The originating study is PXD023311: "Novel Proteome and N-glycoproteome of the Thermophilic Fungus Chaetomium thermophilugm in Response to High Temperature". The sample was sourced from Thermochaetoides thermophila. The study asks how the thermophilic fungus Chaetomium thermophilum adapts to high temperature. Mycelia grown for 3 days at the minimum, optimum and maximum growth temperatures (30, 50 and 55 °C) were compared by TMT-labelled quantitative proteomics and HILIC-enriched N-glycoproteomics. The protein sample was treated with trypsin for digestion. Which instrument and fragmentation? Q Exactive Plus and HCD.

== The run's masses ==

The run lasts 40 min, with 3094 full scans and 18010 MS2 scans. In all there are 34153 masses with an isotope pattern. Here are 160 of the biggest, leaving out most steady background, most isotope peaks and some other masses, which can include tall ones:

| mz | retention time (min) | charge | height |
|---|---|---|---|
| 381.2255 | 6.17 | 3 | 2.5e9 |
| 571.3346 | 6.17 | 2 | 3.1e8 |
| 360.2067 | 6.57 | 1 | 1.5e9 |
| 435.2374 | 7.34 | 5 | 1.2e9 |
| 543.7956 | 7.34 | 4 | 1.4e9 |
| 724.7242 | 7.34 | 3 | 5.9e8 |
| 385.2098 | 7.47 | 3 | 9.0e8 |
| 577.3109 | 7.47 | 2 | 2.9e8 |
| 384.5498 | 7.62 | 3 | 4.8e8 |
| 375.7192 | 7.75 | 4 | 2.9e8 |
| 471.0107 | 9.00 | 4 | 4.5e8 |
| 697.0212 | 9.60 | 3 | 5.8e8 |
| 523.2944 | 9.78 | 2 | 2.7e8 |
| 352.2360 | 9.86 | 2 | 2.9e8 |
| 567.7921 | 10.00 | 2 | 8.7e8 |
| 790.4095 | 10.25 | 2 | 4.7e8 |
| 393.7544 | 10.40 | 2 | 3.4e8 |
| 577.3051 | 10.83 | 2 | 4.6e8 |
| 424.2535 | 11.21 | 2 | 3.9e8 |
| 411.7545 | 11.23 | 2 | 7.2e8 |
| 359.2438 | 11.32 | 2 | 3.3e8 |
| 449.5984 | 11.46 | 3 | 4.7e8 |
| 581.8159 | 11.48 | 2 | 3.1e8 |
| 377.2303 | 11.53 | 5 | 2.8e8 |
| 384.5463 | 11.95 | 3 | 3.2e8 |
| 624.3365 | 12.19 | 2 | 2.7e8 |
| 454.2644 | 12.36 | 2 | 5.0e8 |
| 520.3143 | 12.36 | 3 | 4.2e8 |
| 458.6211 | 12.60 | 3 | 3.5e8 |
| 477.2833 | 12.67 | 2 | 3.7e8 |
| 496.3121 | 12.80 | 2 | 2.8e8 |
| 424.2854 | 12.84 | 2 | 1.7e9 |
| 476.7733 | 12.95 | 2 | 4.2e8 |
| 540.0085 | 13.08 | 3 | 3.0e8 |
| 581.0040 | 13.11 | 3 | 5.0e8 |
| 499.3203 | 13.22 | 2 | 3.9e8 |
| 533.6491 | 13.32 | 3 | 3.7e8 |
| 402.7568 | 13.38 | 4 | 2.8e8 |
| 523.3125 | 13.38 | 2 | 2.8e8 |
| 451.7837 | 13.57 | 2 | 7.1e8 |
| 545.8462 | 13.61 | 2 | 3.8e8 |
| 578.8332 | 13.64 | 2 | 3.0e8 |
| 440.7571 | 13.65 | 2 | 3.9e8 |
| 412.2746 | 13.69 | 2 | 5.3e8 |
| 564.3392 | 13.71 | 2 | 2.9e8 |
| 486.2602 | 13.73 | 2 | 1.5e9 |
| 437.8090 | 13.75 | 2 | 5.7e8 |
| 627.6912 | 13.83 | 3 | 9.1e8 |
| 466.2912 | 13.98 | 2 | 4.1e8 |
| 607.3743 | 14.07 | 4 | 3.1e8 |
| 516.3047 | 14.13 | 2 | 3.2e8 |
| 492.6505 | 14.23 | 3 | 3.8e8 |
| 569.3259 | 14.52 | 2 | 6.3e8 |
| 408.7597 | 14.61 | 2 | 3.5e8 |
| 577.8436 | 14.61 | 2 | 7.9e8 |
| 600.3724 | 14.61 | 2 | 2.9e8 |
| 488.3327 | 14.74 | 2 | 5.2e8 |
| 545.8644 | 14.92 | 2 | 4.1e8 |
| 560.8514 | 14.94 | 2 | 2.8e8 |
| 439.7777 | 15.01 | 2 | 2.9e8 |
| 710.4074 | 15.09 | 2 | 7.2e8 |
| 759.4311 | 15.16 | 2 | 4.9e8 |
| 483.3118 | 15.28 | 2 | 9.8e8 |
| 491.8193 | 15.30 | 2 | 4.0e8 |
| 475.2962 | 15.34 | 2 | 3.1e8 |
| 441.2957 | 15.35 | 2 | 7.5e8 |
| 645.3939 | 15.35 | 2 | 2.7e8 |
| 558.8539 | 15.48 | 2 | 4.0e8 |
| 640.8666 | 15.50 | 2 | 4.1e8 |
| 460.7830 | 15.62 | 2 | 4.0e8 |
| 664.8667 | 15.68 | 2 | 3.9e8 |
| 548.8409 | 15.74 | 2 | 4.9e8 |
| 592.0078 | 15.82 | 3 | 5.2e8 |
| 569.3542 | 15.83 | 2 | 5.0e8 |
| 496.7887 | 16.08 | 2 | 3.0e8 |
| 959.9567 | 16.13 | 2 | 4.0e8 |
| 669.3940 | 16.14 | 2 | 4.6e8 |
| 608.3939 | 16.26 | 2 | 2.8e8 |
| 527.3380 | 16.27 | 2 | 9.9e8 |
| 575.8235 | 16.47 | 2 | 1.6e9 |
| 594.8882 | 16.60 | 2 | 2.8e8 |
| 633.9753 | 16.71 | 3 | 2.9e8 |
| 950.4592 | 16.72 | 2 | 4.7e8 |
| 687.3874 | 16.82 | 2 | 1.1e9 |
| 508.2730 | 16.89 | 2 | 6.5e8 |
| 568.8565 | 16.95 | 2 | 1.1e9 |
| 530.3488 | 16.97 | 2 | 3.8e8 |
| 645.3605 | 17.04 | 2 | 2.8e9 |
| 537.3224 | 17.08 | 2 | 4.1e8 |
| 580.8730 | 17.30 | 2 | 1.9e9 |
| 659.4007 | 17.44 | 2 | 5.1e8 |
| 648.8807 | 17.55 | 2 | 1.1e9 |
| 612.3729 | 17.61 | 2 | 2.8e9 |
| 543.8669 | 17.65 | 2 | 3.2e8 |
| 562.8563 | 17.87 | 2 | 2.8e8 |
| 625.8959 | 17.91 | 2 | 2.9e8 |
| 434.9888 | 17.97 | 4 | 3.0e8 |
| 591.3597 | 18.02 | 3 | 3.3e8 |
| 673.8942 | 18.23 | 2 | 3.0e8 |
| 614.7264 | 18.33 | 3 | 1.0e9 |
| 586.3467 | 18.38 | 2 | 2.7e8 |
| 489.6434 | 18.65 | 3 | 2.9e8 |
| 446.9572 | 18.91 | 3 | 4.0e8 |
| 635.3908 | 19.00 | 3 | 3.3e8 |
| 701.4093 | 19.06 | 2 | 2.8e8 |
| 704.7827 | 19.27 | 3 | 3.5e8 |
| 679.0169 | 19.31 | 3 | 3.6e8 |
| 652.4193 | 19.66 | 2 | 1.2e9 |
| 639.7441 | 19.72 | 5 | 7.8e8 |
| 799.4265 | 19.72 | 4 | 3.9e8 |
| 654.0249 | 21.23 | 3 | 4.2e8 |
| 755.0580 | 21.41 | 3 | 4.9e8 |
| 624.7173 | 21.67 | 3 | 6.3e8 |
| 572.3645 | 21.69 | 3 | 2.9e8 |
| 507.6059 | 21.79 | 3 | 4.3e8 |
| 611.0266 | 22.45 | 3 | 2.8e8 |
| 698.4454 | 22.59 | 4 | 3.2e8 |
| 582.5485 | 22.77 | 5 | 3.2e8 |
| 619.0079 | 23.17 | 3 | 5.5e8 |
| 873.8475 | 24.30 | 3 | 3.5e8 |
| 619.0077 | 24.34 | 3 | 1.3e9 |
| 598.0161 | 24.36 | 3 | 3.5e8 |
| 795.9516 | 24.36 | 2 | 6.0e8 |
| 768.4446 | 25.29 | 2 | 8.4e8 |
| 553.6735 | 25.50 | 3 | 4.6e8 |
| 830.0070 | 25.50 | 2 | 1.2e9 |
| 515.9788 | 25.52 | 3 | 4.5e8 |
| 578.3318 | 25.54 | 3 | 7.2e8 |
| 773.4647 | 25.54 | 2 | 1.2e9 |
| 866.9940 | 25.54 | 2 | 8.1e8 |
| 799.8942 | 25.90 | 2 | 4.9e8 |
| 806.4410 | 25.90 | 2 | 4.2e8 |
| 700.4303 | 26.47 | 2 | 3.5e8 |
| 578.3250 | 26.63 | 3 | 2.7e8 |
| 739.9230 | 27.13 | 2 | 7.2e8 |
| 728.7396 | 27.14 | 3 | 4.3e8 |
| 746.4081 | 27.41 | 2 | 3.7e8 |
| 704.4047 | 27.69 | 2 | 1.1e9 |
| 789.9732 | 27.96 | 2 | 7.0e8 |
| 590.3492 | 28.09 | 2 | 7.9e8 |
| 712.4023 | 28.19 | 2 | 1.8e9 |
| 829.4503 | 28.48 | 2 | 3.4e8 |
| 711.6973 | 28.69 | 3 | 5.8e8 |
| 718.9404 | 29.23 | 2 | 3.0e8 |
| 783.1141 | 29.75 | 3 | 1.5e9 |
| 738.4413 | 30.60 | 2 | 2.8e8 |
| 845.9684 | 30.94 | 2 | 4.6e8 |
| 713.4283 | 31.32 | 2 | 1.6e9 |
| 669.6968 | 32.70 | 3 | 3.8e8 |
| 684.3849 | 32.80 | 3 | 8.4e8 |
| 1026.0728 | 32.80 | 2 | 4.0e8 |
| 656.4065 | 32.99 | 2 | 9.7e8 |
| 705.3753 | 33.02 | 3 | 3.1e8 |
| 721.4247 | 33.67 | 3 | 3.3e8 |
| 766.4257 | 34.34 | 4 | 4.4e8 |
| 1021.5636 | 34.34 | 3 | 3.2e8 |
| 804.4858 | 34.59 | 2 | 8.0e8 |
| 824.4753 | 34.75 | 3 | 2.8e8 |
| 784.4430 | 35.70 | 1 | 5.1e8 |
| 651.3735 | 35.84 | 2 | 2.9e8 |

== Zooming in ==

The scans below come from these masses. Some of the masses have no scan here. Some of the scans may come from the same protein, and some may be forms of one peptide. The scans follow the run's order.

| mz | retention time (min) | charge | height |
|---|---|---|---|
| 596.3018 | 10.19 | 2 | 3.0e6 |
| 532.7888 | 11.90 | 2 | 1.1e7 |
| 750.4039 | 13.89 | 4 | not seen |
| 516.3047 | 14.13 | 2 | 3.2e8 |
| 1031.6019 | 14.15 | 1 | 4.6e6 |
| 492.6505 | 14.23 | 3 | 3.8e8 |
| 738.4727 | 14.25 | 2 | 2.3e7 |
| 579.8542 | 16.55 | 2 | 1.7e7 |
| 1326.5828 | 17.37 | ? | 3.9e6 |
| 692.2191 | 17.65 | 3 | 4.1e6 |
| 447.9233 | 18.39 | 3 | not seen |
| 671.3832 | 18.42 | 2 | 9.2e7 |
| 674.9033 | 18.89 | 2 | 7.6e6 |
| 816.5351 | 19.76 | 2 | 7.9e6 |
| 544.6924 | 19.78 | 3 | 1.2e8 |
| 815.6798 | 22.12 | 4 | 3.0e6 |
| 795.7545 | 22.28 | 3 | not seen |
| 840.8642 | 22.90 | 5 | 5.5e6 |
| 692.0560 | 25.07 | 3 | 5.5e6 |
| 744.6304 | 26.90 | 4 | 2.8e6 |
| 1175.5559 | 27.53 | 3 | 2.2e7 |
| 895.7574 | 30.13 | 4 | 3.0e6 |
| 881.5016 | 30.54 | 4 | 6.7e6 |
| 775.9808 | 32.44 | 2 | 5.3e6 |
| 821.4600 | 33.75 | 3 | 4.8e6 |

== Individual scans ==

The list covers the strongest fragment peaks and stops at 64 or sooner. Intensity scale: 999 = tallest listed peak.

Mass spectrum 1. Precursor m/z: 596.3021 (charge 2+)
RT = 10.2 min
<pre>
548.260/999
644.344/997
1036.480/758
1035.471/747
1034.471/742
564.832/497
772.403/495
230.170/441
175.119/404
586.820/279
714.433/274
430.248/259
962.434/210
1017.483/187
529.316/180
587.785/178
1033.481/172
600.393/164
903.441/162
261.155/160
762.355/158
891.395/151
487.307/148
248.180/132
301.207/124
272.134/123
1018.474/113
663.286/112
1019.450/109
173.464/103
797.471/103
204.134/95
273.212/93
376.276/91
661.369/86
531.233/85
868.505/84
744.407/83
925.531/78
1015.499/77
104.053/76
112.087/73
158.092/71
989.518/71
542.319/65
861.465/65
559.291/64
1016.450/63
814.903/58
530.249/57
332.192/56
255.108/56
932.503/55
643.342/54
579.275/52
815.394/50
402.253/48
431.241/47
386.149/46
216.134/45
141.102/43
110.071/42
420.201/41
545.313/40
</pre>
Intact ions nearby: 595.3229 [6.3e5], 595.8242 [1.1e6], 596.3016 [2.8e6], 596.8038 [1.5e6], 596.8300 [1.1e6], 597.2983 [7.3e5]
Fragment annotation: 175.119 y1, 420.201 y3, 548.260 y4, 663.286 y5, 762.355 y6, 891.395 y7, 301.207 b1, 430.248 b2, 529.316 b3, 644.344 b4, 772.403 b5, 903.441 b6, 1017.483 b7, 158.092 y1-NH3, 272.134 y2-NH3, 530.249 y4-H2O, 531.233 y4-NH3, 273.212 a1, 402.253 a2, 744.407 a5, 587.785 parent-NH3(2+), 104.053 immonium M, 112.087 immonium R-NH3, 230.170 cleaved tag
Ranking:
* [TMT6plex]-AEVDQMNR (99%)
Protein: Kinesin-like protein (CTHT_0068430, G0SH24, Chaetomium thermophilum)

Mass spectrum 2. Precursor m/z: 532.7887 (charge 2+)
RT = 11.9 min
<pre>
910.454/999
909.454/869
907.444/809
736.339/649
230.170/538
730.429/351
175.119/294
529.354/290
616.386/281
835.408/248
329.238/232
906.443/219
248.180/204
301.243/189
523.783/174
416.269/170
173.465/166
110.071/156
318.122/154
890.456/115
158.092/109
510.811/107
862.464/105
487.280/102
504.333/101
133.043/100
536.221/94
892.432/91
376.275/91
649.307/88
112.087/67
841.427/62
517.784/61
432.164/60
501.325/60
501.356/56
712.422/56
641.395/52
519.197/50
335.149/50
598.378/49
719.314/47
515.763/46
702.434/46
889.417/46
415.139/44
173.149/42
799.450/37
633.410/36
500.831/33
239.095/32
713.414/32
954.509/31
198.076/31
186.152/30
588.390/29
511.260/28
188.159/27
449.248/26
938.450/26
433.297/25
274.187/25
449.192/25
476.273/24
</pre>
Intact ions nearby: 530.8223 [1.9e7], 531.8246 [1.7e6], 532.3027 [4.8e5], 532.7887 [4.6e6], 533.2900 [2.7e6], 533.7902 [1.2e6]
Fragment annotation: 175.119 y1, 335.149 y2, 449.192 y3, 536.221 y4, 649.307 y5, 736.339 y6, 329.238 b1, 416.269 b2, 529.354 b3, 616.386 b4, 730.429 b5, 890.456 b6, 158.092 y1-NH3, 318.122 y2-NH3, 432.164 y3-NH3, 519.197 y4-NH3, 719.314 y6-NH3, 598.378 b4-H2O, 712.422 b5-H2O, 301.243 a1, 501.356 a3, 588.390 a4, 702.434 a5, 862.464 a6, 523.783 parent-H2O(2+), 112.087 immonium R-NH3, 133.043 immonium C(cam), 230.170 cleaved tag
Ranking:
* [TMT6plex]-VSLSNC[Carbamidomethyl]R (99%)
Protein: Putative paired amphipathic helix protein (CTHT_0054930, G0SBV5, Chaetomium thermophilum)

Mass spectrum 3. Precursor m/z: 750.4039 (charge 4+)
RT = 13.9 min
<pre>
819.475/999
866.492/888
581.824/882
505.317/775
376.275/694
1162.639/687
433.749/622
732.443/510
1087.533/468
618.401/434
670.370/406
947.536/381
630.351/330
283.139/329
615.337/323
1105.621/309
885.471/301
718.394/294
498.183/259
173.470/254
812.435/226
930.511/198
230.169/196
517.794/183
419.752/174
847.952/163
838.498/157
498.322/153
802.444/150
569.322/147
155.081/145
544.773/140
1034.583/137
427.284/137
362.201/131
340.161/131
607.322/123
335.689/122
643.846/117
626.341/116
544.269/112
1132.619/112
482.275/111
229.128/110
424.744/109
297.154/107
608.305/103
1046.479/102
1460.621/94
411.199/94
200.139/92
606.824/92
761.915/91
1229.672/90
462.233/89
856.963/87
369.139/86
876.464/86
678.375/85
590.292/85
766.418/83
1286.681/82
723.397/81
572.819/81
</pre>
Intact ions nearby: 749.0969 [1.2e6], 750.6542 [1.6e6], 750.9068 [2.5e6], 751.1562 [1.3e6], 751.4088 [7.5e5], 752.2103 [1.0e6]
Fragment annotation: 376.275 y1, 505.317 y2, 618.401 y3, 732.443 y4, 819.475 y5, 947.536 y6, 1132.619 y8, 1229.672 y9, 615.337 y9(2+), 1286.681 y10, 643.846 y10(2+), 569.322 b3, 670.370 b4, 335.689 b4(2+), 866.492 b6, 433.749 b6(2+), 482.275 b7(2+), 1034.583 b8, 517.794 b8(2+), 1105.621 b9, 1162.639 b10, 581.824 b10(2+), 630.351 b11(2+), 856.963 b16(2+), 885.471 b17(2+), 802.444 y5-NH3, 930.511 y6-NH3, 606.824 y9-NH3(2+), 424.744 b6-H2O(2+), 572.819 b10-H2O(2+), 718.394 b13-H2O(2+), 761.915 b14-H2O(2+), 812.435 b15-H2O(2+), 847.952 b16-H2O(2+), 876.464 b17-H2O(2+), 838.498 a6, 155.081 internal-GP, 283.139 internal-PGQ, 297.154 internal-PAAG, 340.161 internal-THT, 411.199 internal-PGQQ, 230.169 cleaved tag, 607.322 y9-NH3(2+) 13C
Ranking:
* [TMT6plex]-TTHTPVPAAGPPPSTAGPGQQSNLEK[TMT6plex] (99%)
Protein: Putative paired amphipathic helix protein (CTHT_0054930, G0SBV5, Chaetomium thermophilum)

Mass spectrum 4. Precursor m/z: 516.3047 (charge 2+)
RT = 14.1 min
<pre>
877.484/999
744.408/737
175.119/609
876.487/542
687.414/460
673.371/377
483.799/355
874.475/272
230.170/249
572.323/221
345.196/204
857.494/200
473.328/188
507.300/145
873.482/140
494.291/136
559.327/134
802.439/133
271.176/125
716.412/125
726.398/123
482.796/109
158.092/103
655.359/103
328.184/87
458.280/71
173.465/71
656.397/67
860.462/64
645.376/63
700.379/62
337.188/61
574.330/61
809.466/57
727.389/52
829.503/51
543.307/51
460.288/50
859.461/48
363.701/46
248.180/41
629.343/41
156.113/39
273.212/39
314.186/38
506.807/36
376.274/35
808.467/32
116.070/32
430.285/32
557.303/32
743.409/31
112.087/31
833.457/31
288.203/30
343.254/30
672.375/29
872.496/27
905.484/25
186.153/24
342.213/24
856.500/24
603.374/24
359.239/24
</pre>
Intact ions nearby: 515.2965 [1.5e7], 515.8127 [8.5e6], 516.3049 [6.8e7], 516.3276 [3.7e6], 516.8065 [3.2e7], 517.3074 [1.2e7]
Fragment annotation: 175.119 y1, 288.203 y2, 359.239 y3, 460.288 y4, 574.330 y5, 687.414 y6, 345.196 b1, 458.280 b2, 572.323 b3, 673.371 b4, 744.408 b5, 857.494 b6, 158.092 y1-NH3, 271.176 y2-NH3, 342.213 y3-NH3, 557.303 y5-NH3, 655.359 b4-H2O, 726.398 b5-H2O, 430.285 a2, 645.376 a4, 716.412 a5, 507.300 parent-H2O(2+), 112.087 immonium R-NH3, 230.170 cleaved tag
Ranking:
* [TMT6plex]-DLNTAIR (99%)
Protein: aldehyde dehydrogenase (NAD(+)) (CTHT_0006570, G0RYG1, Chaetomium thermophilum)

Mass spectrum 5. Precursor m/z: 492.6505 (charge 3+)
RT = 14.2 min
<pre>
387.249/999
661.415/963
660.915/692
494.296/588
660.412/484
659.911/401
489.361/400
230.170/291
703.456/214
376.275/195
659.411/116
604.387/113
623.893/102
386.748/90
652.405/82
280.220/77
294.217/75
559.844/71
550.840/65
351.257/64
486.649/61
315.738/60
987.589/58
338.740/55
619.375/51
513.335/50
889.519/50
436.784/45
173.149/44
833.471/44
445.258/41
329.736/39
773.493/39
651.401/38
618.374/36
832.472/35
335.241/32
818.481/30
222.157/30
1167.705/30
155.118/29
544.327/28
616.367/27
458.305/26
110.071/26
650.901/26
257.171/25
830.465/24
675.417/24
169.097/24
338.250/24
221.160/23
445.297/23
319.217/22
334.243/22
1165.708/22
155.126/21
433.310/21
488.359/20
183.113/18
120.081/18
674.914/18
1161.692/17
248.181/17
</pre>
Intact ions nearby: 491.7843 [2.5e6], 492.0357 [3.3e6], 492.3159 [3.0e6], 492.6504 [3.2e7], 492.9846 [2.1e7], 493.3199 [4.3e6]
Fragment annotation: 376.275 y1, 489.361 y2, 604.387 y3, 703.456 y4, 818.481 y5, 889.519 y6, 294.217 b1(2+), 329.736 b2(2+), 773.493 b3, 387.249 b3(2+), 436.784 b4(2+), 987.589 b5, 494.296 b5(2+), 550.840 b6(2+), 486.649 parent-H2O(3+), 230.170 cleaved tag
Ranking:
* [TMT6plex]-K[TMT6plex]ADVDLK[TMT6plex] (99%)
Protein: Putative ribosomal protein (CTHT_0026460, G0S6J7, Chaetomium thermophilum)

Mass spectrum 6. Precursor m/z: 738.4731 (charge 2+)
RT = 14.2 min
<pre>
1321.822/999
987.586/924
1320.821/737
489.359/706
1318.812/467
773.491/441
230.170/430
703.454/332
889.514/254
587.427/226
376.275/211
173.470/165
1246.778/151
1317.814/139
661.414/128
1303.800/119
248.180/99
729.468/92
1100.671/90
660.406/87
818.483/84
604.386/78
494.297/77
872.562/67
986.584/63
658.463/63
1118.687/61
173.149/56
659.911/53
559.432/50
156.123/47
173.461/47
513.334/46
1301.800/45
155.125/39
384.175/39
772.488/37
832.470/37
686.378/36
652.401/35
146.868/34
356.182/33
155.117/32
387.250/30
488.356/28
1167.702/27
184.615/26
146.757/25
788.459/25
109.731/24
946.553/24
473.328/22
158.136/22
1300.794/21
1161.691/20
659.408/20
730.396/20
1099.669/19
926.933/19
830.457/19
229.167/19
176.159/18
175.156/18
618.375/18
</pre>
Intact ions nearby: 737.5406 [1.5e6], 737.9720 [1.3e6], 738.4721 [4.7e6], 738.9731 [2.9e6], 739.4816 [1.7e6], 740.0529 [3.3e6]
The same neutral mass as scan 5, in a different charge state and at about the same time. Recurring here: scan 5's b5, b5(2+), y1, y2, y3, y4, y5 and y6.
Fragment annotation: 376.275 y1, 489.359 y2, 604.386 y3, 703.454 y4, 818.483 y5, 889.514 y6, 587.427 b1, 658.463 b2, 773.491 b3, 872.562 b4, 987.586 b5, 494.297 b5(2+), 1100.671 b6, 559.432 a1, 729.468 parent-H2O(2+), 230.170 cleaved tag
Ranking:
* [TMT6plex]-K[TMT6plex]ADVDLK[TMT6plex] (99%)
Protein: Putative ribosomal protein (CTHT_0026460, G0S6J7, Chaetomium thermophilum)

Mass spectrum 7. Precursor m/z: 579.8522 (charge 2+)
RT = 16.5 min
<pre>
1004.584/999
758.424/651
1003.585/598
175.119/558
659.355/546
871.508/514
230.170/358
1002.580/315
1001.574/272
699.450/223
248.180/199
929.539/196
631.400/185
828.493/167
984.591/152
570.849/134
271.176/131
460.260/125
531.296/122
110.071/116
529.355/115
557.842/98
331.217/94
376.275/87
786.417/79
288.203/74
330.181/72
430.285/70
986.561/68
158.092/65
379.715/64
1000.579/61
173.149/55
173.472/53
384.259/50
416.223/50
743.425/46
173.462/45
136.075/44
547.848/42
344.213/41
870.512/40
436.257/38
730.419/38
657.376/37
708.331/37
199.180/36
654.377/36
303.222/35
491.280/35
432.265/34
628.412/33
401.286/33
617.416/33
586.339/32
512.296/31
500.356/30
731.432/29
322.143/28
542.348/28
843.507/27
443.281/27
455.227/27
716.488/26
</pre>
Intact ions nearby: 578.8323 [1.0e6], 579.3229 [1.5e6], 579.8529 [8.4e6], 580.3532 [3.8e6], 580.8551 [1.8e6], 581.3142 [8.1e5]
Fragment annotation: 175.119 y1, 288.203 y2, 401.286 y3, 500.356 y4, 628.412 y5, 699.450 y6, 828.493 y7, 331.217 b1, 460.260 b2, 531.296 b3, 659.355 b4, 758.424 b5, 871.508 b6, 984.591 b7, 158.092 y1-NH3, 271.176 y2-NH3, 384.259 y3-NH3, 303.222 a1, 432.265 a2, 843.507 a6, 570.849 parent-H2O(2+), 230.170 cleaved tag
Ranking:
* [TMT6plex]-TEAQVLIR (99%)
Protein: Aldo-keto reductase-like protein (CTHT_0071880, G0SFR8, Chaetomium thermophilum)

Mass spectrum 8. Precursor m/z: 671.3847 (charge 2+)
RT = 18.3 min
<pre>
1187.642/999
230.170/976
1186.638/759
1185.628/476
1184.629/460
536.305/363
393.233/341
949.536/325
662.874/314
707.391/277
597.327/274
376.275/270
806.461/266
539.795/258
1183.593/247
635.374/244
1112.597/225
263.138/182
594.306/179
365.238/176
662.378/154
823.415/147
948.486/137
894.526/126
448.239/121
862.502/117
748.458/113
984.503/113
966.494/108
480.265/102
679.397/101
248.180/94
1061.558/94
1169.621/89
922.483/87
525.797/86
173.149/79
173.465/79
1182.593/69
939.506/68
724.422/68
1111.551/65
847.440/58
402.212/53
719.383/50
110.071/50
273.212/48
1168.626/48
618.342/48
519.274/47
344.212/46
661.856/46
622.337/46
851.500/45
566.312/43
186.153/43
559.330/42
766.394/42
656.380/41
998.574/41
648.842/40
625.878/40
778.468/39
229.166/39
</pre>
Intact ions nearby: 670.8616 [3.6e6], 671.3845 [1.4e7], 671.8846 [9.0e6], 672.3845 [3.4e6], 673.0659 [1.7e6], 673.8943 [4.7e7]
Fragment annotation: 376.275 y1, 536.305 y2, 635.374 y3, 748.458 y4, 862.502 y5, 949.536 y6, 393.233 b1, 480.265 b2, 594.306 b3, 707.391 b4, 806.461 b5, 966.494 b6, 519.274 y2-NH3, 618.342 y3-NH3, 948.486 b6-H2O, 365.238 a1, 566.312 a3, 679.397 a4, 778.468 a5, 662.378 parent-H2O(2+), 662.874 parent-NH3(2+), 230.170 cleaved tag
Ranking:
* [TMT6plex]-YSNLVC[Carbamidomethyl]K[TMT6plex] (99%)
Protein: Putative ribosomal protein (CTHT_0026460, G0S6J7, Chaetomium thermophilum)

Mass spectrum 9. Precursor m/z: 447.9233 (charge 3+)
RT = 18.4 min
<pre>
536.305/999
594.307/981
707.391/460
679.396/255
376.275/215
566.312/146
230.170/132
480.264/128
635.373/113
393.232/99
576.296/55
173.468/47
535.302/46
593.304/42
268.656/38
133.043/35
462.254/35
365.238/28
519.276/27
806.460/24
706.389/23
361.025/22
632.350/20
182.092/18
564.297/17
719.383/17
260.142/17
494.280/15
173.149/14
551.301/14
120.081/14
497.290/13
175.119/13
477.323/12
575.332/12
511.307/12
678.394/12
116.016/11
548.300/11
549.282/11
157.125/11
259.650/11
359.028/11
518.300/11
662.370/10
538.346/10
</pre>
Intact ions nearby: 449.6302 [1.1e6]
Same neutral mass as scan 8, at another charge and at about the same time. Shared peaks include that scan's b1, b2, b3, b4, b5, y1, y2 and y3.
Fragment annotation: 376.275 y1, 536.305 y2, 268.656 y2(2+), 635.373 y3, 393.232 b1, 480.264 b2, 594.307 b3, 707.391 b4, 806.460 b5, 519.276 y2-NH3, 260.142 y2-NH3(2+), 462.254 b2-H2O, 576.296 b3-H2O, 365.238 a1, 566.312 a3, 679.396 a4, 133.043 immonium C(cam), 230.170 cleaved tag
Ranking:
* [TMT6plex]-YSNLVC[Carbamidomethyl]K[TMT6plex] (99%)
Protein: Putative ribosomal protein (CTHT_0026460, G0S6J7, Chaetomium thermophilum)

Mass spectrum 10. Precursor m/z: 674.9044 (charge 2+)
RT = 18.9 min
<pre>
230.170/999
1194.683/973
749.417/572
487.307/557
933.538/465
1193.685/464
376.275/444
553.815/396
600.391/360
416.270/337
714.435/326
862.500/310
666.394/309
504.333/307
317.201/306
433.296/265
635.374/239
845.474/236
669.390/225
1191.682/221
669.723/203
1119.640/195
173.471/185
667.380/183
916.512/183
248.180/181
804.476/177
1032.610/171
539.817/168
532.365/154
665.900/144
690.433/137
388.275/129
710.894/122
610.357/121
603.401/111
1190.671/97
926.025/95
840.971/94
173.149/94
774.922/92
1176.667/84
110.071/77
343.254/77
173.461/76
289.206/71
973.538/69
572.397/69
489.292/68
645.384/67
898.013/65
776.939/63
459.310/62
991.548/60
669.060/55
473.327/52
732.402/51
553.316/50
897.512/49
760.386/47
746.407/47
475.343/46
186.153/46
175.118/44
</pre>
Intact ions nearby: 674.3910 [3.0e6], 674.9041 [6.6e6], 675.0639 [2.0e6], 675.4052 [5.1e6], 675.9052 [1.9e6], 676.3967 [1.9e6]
Fragment annotation: 376.275 y1, 433.296 y2, 504.333 y3, 635.374 y4, 749.417 y5, 862.500 y6, 933.538 y7, 1032.610 y8, 317.201 b1, 416.270 b2, 487.307 b3, 600.391 b4, 714.435 b5, 845.474 b6, 916.512 b7, 973.538 b8, 289.206 a1, 388.275 a2, 459.310 a3, 572.397 a4, 665.900 parent-H2O(2+), 666.394 parent-NH3(2+), 230.170 cleaved tag
Ranking:
* [TMT6plex]-SVAINMAGK[TMT6plex] (99%)
Protein: aldehyde dehydrogenase (NAD(+)) (CTHT_0006570, G0RYG1, Chaetomium thermophilum)

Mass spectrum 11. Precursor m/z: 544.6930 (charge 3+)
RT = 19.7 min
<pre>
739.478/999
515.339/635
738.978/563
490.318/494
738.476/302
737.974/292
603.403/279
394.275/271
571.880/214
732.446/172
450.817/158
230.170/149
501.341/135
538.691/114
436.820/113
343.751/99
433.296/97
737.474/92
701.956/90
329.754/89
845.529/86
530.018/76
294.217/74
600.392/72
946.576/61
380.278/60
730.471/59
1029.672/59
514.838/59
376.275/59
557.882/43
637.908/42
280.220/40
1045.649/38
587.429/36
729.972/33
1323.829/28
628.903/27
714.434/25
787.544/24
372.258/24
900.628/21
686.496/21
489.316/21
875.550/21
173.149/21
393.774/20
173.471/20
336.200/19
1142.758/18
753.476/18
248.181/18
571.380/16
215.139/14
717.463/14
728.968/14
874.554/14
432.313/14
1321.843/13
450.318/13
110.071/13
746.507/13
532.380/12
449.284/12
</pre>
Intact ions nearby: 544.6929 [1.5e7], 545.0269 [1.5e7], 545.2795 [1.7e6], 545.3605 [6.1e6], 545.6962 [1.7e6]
Fragment annotation: 376.275 y1, 433.296 y2, 490.318 y3, 603.403 y4, 732.446 y5, 845.529 y6, 946.576 y7, 1045.649 y8, 587.429 b1, 294.217 b1(2+), 686.496 b2, 343.751 b2(2+), 787.544 b3, 394.275 b3(2+), 900.628 b4, 450.817 b4(2+), 1029.672 b5, 515.339 b5(2+), 1142.758 b6, 571.880 b6(2+), 600.392 b7(2+), 628.903 b8(2+), 714.434 y5-H2O, 538.691 parent-H2O(3+), 215.139 internal-TL, 230.170 cleaved tag
Ranking:
* [TMT6plex]-K[TMT6plex]VTLELGGK[TMT6plex] (99%)
Protein: aldehyde dehydrogenase (NAD(+)) (CTHT_0006570, G0RYG1, Chaetomium thermophilum)

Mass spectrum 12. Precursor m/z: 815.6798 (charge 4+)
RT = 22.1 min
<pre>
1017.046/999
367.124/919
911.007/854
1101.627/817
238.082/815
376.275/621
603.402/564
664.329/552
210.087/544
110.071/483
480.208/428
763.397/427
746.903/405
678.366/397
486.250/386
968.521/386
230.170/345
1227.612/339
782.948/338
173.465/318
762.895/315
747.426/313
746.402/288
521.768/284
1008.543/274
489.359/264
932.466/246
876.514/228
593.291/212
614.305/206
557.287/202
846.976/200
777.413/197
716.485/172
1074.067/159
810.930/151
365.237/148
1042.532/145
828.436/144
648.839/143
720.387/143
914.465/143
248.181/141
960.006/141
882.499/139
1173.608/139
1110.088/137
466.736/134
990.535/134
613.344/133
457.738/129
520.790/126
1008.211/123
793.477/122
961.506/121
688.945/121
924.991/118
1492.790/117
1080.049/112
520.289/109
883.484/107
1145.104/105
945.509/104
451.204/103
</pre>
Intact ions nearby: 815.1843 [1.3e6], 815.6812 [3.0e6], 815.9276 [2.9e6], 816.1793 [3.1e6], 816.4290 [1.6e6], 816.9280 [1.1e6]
Fragment annotation: 613.344 y5, 746.402 y10(2+), 810.930 y11(2+), 520.289 b7(2+), 648.839 b10(2+), 762.895 b12(2+), 230.170 cleaved tag, 520.790 b7(2+) 13C, 746.903 y10(2+) 13C, 763.397 b12(2+) 13C
Ranking:
* [TMT6plex]-RVQEPAEAEGLDIQ[Deamidated]PC[Carbamidomethyl]YTK[TMT6plex]PPFPR with an M+2 precursor (45%)
* [TMT6plex]-RVQEPAEAEGLDIQPC[Carbamidomethyl]YTK[TMT6plex]PPFPR with an M+3 precursor (10%)
A deamidated peptide is hard to tell from a heavier isotope of the unmodified one.
Protein: Aspartyl-tRNA synthetase-like protein (CTHT_0060810, G0SF50, Chaetomium thermophilum), if the peptide is right

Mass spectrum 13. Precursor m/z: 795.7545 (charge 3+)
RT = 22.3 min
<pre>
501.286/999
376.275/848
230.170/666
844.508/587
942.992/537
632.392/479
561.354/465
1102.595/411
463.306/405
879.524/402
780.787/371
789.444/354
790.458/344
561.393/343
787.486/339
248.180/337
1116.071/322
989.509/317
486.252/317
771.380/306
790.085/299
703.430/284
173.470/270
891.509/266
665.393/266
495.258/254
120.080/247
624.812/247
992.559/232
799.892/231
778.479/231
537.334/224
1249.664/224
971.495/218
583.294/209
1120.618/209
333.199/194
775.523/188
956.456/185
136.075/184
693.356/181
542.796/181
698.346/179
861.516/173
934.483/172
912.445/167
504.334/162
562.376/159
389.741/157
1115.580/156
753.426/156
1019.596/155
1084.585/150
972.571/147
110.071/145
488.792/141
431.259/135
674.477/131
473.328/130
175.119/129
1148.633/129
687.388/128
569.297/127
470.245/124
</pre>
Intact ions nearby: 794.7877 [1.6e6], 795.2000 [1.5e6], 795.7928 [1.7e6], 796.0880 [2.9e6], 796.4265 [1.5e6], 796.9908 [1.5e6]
Fragment annotation: 376.275 y1, 463.306 y2, 562.376 y3, 787.486 y5, 844.508 y6, 972.571 y7, 942.992 y14(2+), 501.286 b3, 470.245 b6(2+), 583.294 b8(2+), 771.380 b11(2+), 799.892 b12(2+), 912.445 b14(2+), 934.483 y14-NH3(2+), 624.812 b9-H2O(2+), 698.346 b10-H2O(2+), 790.085 parent-NH3(3+), 110.071 immonium H, 120.080 immonium F, 230.170 cleaved tag
Ranking:
* [TMT6plex]-VGDPFH[Carbamidomethyl]PETFQGPQVSK[TMT6plex] (70%)
Protein: aldehyde dehydrogenase (NAD(+)) (CTHT_0006570, G0RYG1, Chaetomium thermophilum), if the peptide is right

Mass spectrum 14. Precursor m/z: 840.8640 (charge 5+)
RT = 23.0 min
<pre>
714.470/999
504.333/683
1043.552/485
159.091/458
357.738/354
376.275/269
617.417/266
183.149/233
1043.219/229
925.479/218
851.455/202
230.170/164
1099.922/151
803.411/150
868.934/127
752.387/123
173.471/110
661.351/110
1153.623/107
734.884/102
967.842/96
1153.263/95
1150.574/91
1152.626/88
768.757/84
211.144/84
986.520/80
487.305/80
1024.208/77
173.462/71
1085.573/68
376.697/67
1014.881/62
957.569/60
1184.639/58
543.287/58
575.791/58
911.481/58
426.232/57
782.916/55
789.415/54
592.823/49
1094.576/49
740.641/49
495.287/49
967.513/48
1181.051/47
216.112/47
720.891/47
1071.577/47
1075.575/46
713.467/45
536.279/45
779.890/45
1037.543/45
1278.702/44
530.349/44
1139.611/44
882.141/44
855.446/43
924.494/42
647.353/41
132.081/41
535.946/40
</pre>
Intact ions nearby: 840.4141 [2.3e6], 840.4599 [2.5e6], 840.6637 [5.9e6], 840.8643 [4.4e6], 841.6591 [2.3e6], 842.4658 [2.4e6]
Fragment annotation: none
Ranking: no peptide assigned

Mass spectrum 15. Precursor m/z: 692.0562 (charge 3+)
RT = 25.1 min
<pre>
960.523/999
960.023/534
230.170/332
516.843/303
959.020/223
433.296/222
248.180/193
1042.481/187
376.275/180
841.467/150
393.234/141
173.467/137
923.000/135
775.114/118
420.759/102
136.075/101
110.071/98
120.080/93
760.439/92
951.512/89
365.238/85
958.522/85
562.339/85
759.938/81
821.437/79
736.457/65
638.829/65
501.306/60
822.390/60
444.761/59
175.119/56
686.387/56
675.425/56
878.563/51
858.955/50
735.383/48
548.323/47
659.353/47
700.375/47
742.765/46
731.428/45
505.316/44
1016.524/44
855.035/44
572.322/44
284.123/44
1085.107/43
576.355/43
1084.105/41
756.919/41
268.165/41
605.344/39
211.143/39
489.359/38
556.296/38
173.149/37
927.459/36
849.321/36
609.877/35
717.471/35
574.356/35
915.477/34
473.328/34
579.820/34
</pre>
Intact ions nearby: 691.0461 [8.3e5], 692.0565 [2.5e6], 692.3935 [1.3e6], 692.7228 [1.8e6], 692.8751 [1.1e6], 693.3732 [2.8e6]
Fragment annotation: 376.275 y1, 433.296 y2, 562.339 y3, 675.425 y4, 516.843 y5(2+), 574.356 y6(2+), 609.877 y7(2+), 731.428 y9(2+), 759.938 y10(2+), 841.467 y11(2+), 393.234 b1, 556.296 b2, 927.459 b6, 1042.481 b7, 700.375 b8(2+), 756.919 b9(2+), 821.437 b10(2+), 365.238 a1, 686.387 parent-NH3(3+), 136.075 immonium Y, 230.170 cleaved tag, 760.439 y10(2+) 13C
Ranking:
* [TMT6plex]-YYGGWADK[TMT6plex]IEGK[TMT6plex] (99%)
Protein: aldehyde dehydrogenase (NAD(+)) (CTHT_0006570, G0RYG1, Chaetomium thermophilum)

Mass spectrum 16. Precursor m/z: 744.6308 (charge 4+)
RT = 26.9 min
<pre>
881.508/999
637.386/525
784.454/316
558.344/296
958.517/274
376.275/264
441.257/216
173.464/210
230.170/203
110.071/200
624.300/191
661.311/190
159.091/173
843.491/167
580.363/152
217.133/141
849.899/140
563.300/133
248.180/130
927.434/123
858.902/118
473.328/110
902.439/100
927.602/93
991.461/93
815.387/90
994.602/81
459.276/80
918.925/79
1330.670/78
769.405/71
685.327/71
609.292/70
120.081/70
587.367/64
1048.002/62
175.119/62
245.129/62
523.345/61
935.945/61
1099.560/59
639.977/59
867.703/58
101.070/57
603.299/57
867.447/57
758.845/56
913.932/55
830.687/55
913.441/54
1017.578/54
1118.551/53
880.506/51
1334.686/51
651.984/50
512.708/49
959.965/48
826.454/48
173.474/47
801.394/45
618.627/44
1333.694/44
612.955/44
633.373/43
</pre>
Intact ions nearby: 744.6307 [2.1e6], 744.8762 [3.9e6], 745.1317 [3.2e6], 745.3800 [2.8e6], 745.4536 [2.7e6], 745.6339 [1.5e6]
Fragment annotation: 376.275 y1, 523.345 y2, 580.363 y3, 637.386 y4, 784.454 y5, 881.508 y6, 441.257 y6(2+), 459.276 b3, 558.344 b4, 843.491 b6, 958.517 b7, 1118.551 b8, 685.327 b10(2+), 758.845 b11(2+), 815.387 b12(2+), 858.902 b13(2+), 927.434 b14(2+), 618.627 b14(3+), 991.461 b15(2+), 661.311 b15(3+), 1048.002 b16(2+), 849.899 b13-H2O(2+), 918.925 b14-NH3(2+), 217.133 internal-PF-CO, 245.129 internal-PF, 101.070 immonium Q, 110.071 immonium H, 120.081 immonium F, 159.091 immonium W, 230.170 cleaved tag
Ranking:
* [TMT6plex]-AGTVWVN[Deamidated]C[Carbamidomethyl]HNM[Oxidation]LSHQLPFGGFK[TMT6plex] (98%)
Protein: aldehyde dehydrogenase (NAD(+)) (CTHT_0006570, G0RYG1, Chaetomium thermophilum)

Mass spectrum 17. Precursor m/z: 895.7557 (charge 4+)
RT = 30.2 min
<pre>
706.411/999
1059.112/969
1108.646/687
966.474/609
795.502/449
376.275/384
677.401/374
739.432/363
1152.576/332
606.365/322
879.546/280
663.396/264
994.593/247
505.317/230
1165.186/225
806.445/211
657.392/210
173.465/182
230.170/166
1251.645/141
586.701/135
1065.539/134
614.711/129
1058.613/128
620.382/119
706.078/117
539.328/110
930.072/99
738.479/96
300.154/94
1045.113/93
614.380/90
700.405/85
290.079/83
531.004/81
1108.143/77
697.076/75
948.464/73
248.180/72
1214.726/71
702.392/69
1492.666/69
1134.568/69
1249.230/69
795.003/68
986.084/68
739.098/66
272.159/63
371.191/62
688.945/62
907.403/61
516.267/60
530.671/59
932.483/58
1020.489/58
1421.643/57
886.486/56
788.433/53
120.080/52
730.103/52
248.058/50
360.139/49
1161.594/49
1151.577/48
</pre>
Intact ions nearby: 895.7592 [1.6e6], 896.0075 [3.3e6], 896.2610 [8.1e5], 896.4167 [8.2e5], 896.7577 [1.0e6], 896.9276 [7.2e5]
Fragment annotation: 376.275 y1, 505.317 y2, 606.365 y3, 677.401 y4, 806.445 y5, 966.474 y6, 1065.539 y7, 1152.576 y8, 1251.645 y9, 688.945 b5(2+), 738.479 b6(2+), 795.502 b7(2+), 530.671 b7(3+), 879.546 b9(2+), 586.701 b9(3+), 930.072 b10(2+), 620.382 b10(3+), 994.593 b11(2+), 663.396 b11(3+), 1059.112 b12(2+), 706.411 b12(3+), 1108.646 b13(2+), 739.432 b13(3+), 1165.186 b14(2+), 1214.726 b15(2+), 788.433 y5-H2O, 948.464 y6-H2O, 1134.568 y8-H2O, 986.084 b11-NH3(2+), 1249.230 b16-H2O(2+), 290.079 internal-C[Carbamidomethyl]E, 360.139 internal-TEE, 120.080 immonium F, 230.170 cleaved tag, 531.004 b7(3+) 13C
Ranking:
* [TMT6plex]-K[TMT6plex]K[TMT6plex]FE[Carbamidomethyl]VVNPATEEVIVSVC[Carbamidomethyl]EATEK[TMT6plex] (70%)
Protein: aldehyde dehydrogenase (NAD(+)) (CTHT_0006570, G0RYG1, Chaetomium thermophilum), if the peptide is right

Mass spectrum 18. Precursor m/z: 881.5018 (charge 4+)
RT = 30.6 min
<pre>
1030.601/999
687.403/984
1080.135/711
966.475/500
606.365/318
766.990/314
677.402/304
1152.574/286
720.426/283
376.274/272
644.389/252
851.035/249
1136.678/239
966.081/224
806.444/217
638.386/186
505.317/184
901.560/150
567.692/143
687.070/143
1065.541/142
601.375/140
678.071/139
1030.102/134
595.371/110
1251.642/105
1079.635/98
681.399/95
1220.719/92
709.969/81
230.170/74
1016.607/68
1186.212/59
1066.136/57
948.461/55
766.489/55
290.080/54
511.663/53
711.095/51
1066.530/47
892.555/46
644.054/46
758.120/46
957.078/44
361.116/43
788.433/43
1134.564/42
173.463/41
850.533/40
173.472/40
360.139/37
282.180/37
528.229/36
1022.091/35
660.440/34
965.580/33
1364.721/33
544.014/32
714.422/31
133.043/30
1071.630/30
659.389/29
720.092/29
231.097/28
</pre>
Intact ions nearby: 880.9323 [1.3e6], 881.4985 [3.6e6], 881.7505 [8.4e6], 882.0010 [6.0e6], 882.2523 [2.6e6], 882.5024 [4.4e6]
Fragment annotation: 376.274 y1, 505.317 y2, 606.365 y3, 677.402 y4, 806.444 y5, 966.475 y6, 1065.541 y7, 1152.574 y8, 1251.642 y9, 1364.721 y10, 660.440 b5(2+), 709.969 b6(2+), 766.990 b7(2+), 511.663 b7(3+), 544.014 b8(3+), 851.035 b9(2+), 567.692 b9(3+), 901.560 b10(2+), 601.375 b10(3+), 966.081 b11(2+), 644.389 b11(3+), 1030.601 b12(2+), 687.403 b12(3+), 1080.135 b13(2+), 720.426 b13(3+), 1136.678 b14(2+), 758.120 b14(3+), 1186.212 b15(2+), 659.389 y4-H2O, 788.433 y5-H2O, 948.461 y6-H2O, 1134.564 y8-H2O, 892.555 b10-H2O(2+), 957.078 b11-H2O(2+), 1022.091 b12-NH3(2+), 1071.630 b13-NH3(2+), 1220.719 b16-H2O(2+), 231.097 internal-TE, 290.080 internal-C[Carbamidomethyl]E, 360.139 internal-TEE, 361.116 internal-C[Carbamidomethyl]EA, 528.229 internal-PATEE, 133.043 immonium C(cam), 230.170 cleaved tag
Ranking:
* [TMT6plex]-K[TMT6plex]K[TMT6plex]FEVVNPATEEVIVSVC[Carbamidomethyl]EATEK[TMT6plex] (99%)
Protein: aldehyde dehydrogenase (NAD(+)) (CTHT_0006570, G0RYG1, Chaetomium thermophilum)

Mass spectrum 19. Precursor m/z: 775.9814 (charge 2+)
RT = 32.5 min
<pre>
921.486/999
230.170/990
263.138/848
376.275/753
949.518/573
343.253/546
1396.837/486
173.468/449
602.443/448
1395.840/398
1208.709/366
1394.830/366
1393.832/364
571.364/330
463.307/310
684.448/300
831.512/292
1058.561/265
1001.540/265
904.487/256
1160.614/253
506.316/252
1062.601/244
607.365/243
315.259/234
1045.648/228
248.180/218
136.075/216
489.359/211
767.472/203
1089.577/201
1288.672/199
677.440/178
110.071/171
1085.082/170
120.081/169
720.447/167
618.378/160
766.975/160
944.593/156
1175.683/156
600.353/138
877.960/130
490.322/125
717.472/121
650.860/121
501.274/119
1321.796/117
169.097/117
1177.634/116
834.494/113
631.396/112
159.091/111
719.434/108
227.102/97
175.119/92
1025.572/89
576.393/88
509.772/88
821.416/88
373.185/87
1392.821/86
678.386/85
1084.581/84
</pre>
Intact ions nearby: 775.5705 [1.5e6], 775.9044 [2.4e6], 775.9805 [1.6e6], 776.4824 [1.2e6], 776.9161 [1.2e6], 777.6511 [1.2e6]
Fragment annotation: 376.275 y1, 489.359 y2, 602.443 y3, 717.472 y4, 831.512 y5, 944.593 y6, 1045.648 y7, 1208.709 y8, 343.253 b1, 506.316 b2, 607.365 b3, 720.447 b4, 834.494 b5, 949.518 b6, 1062.601 b7, 1175.683 b8, 315.259 a1, 766.975 parent-H2O(2+), 767.472 parent-NH3(2+), 136.075 immonium Y, 230.170 cleaved tag
Ranking:
* [TMT6plex]-LYTINDLLK[TMT6plex] (99%)
Protein: Putative paired amphipathic helix protein (CTHT_0054930, G0SBV5, Chaetomium thermophilum)

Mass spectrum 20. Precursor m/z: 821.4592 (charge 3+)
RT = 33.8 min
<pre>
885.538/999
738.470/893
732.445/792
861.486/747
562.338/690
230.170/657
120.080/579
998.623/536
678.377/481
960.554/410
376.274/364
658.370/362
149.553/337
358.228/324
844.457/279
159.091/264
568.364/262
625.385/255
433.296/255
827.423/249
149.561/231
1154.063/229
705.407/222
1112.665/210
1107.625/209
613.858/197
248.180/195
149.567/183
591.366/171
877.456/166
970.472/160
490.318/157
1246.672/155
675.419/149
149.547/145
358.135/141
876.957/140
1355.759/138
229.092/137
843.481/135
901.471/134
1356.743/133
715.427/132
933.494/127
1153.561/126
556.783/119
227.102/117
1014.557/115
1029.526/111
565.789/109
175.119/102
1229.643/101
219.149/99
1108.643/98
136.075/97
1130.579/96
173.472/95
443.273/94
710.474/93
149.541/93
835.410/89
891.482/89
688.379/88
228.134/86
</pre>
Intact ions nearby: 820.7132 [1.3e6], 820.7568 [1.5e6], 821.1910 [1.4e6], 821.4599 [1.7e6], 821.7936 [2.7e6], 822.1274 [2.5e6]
Fragment annotation: 376.274 y1, 562.338 y2, 675.419 y3, 732.445 y4, 861.486 y5, 960.554 y6, 1107.625 y7, 358.228 b1, 568.364 b3, 625.385 b4, 738.470 b5, 885.538 b6, 998.623 b7, 1112.665 b8, 1355.759 b10, 843.481 y5-H2O, 844.457 y5-NH3, 710.474 a5, 228.134 internal-IN, 229.092 internal-NN, 358.135 internal-NNE, 120.080 immonium F, 230.170 cleaved tag
Ranking:
* [TMT6plex]-QPIGLFINNEFVEGIE[Carbamidomethyl]K[TMT6plex] (90%)
Protein: aldehyde dehydrogenase (NAD(+)) (CTHT_0006570, G0RYG1, Chaetomium thermophilum)

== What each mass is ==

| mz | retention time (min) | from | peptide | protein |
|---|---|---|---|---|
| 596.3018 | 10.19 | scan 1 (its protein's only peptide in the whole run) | [TMT6plex]-AEVDQMNR | Kinesin-like protein (G0SH24) (rests on one peptide) |
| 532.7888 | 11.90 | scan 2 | [TMT6plex]-VSLSNC[Carbamidomethyl]R | Putative paired amphipathic helix protein (G0SBV5) |
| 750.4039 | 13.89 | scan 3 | [TMT6plex]-TTHTPVPAAGPPPSTAGPGQQSNLEK[TMT6plex] | Putative paired amphipathic helix protein (G0SBV5) |
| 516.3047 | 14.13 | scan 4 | [TMT6plex]-DLNTAIR | aldehyde dehydrogenase (NAD(+)) (G0RYG1) |
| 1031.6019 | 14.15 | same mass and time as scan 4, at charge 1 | [TMT6plex]-DLNTAIR | aldehyde dehydrogenase (NAD(+)) (G0RYG1) |
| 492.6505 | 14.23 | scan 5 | [TMT6plex]-K[TMT6plex]ADVDLK[TMT6plex] | Putative ribosomal protein (G0S6J7) |
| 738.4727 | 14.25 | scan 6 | [TMT6plex]-K[TMT6plex]ADVDLK[TMT6plex] | Putative ribosomal protein (G0S6J7) |
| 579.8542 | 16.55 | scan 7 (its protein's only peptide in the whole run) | [TMT6plex]-TEAQVLIR | Aldo-keto reductase-like protein (G0SFR8) (rests on one peptide) |
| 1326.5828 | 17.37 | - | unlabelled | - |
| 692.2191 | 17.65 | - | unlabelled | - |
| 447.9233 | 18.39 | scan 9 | [TMT6plex]-YSNLVC[Carbamidomethyl]K[TMT6plex] | Putative ribosomal protein (G0S6J7) |
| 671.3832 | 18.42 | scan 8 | [TMT6plex]-YSNLVC[Carbamidomethyl]K[TMT6plex] | Putative ribosomal protein (G0S6J7) |
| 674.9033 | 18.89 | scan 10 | [TMT6plex]-SVAINMAGK[TMT6plex] | aldehyde dehydrogenase (NAD(+)) (G0RYG1) |
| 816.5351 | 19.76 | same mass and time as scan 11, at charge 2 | [TMT6plex]-K[TMT6plex]VTLELGGK[TMT6plex] | aldehyde dehydrogenase (NAD(+)) (G0RYG1) |
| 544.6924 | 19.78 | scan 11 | [TMT6plex]-K[TMT6plex]VTLELGGK[TMT6plex] | aldehyde dehydrogenase (NAD(+)) (G0RYG1) |
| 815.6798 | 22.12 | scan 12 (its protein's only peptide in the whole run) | [TMT6plex]-RVQEPAEAEGLDIQ[Deamidated]PC[Carbamidomethyl]YTK[TMT6plex]PPFPR with an M+2 precursor (only a guess) | Aspartyl-tRNA synthetase-like protein (G0SF50), if the peptide is right (rests on one peptide) |
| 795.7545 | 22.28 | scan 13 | [TMT6plex]-VGDPFH[Carbamidomethyl]PETFQGPQVSK[TMT6plex] (uncertain) | aldehyde dehydrogenase (NAD(+)) (G0RYG1), if the peptide is right |
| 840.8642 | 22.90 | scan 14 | unlabelled | - |
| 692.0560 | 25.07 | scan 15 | [TMT6plex]-YYGGWADK[TMT6plex]IEGK[TMT6plex] | aldehyde dehydrogenase (NAD(+)) (G0RYG1) |
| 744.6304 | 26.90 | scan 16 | [TMT6plex]-AGTVWVN[Deamidated]C[Carbamidomethyl]HNM[Oxidation]LSHQLPFGGFK[TMT6plex] | aldehyde dehydrogenase (NAD(+)) (G0RYG1) |
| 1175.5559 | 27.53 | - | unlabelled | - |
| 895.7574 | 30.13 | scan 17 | [TMT6plex]-K[TMT6plex]K[TMT6plex]FE[Carbamidomethyl]VVNPATEEVIVSVC[Carbamidomethyl]EATEK[TMT6plex] (uncertain) | aldehyde dehydrogenase (NAD(+)) (G0RYG1), if the peptide is right |
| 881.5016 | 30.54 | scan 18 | [TMT6plex]-K[TMT6plex]K[TMT6plex]FEVVNPATEEVIVSVC[Carbamidomethyl]EATEK[TMT6plex] | aldehyde dehydrogenase (NAD(+)) (G0RYG1) |
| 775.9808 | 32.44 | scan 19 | [TMT6plex]-LYTINDLLK[TMT6plex] | Putative paired amphipathic helix protein (G0SBV5) |
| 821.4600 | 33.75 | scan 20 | [TMT6plex]-QPIGLFINNEFVEGIE[Carbamidomethyl]K[TMT6plex] | aldehyde dehydrogenase (NAD(+)) (G0RYG1) |

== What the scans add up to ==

- Scans 2, 3 and 19: 3 peptides of Putative paired amphipathic helix protein (CTHT_0054930, G0SBV5, Chaetomium thermophilum). These scans cover residues 640-665, 945-951 and 1466-1474 of its 1974 residues.
- Scans 4, 10, 11, 15, 16, 18 and 20: 7 peptides of aldehyde dehydrogenase (NAD(+)) (CTHT_0006570, G0RYG1, Chaetomium thermophilum). These scans cover residues 111-150, 221-232, 354-362, 525-531, 538-559 and 580-588 of its 590 residues. Scans 13 and 17 may belong here too.
- Scans 5, 6, 8 and 9: 2 peptides of Putative ribosomal protein (CTHT_0026460, G0S6J7, Chaetomium thermophilum). These scans cover residues 42-55 of its 156 residues.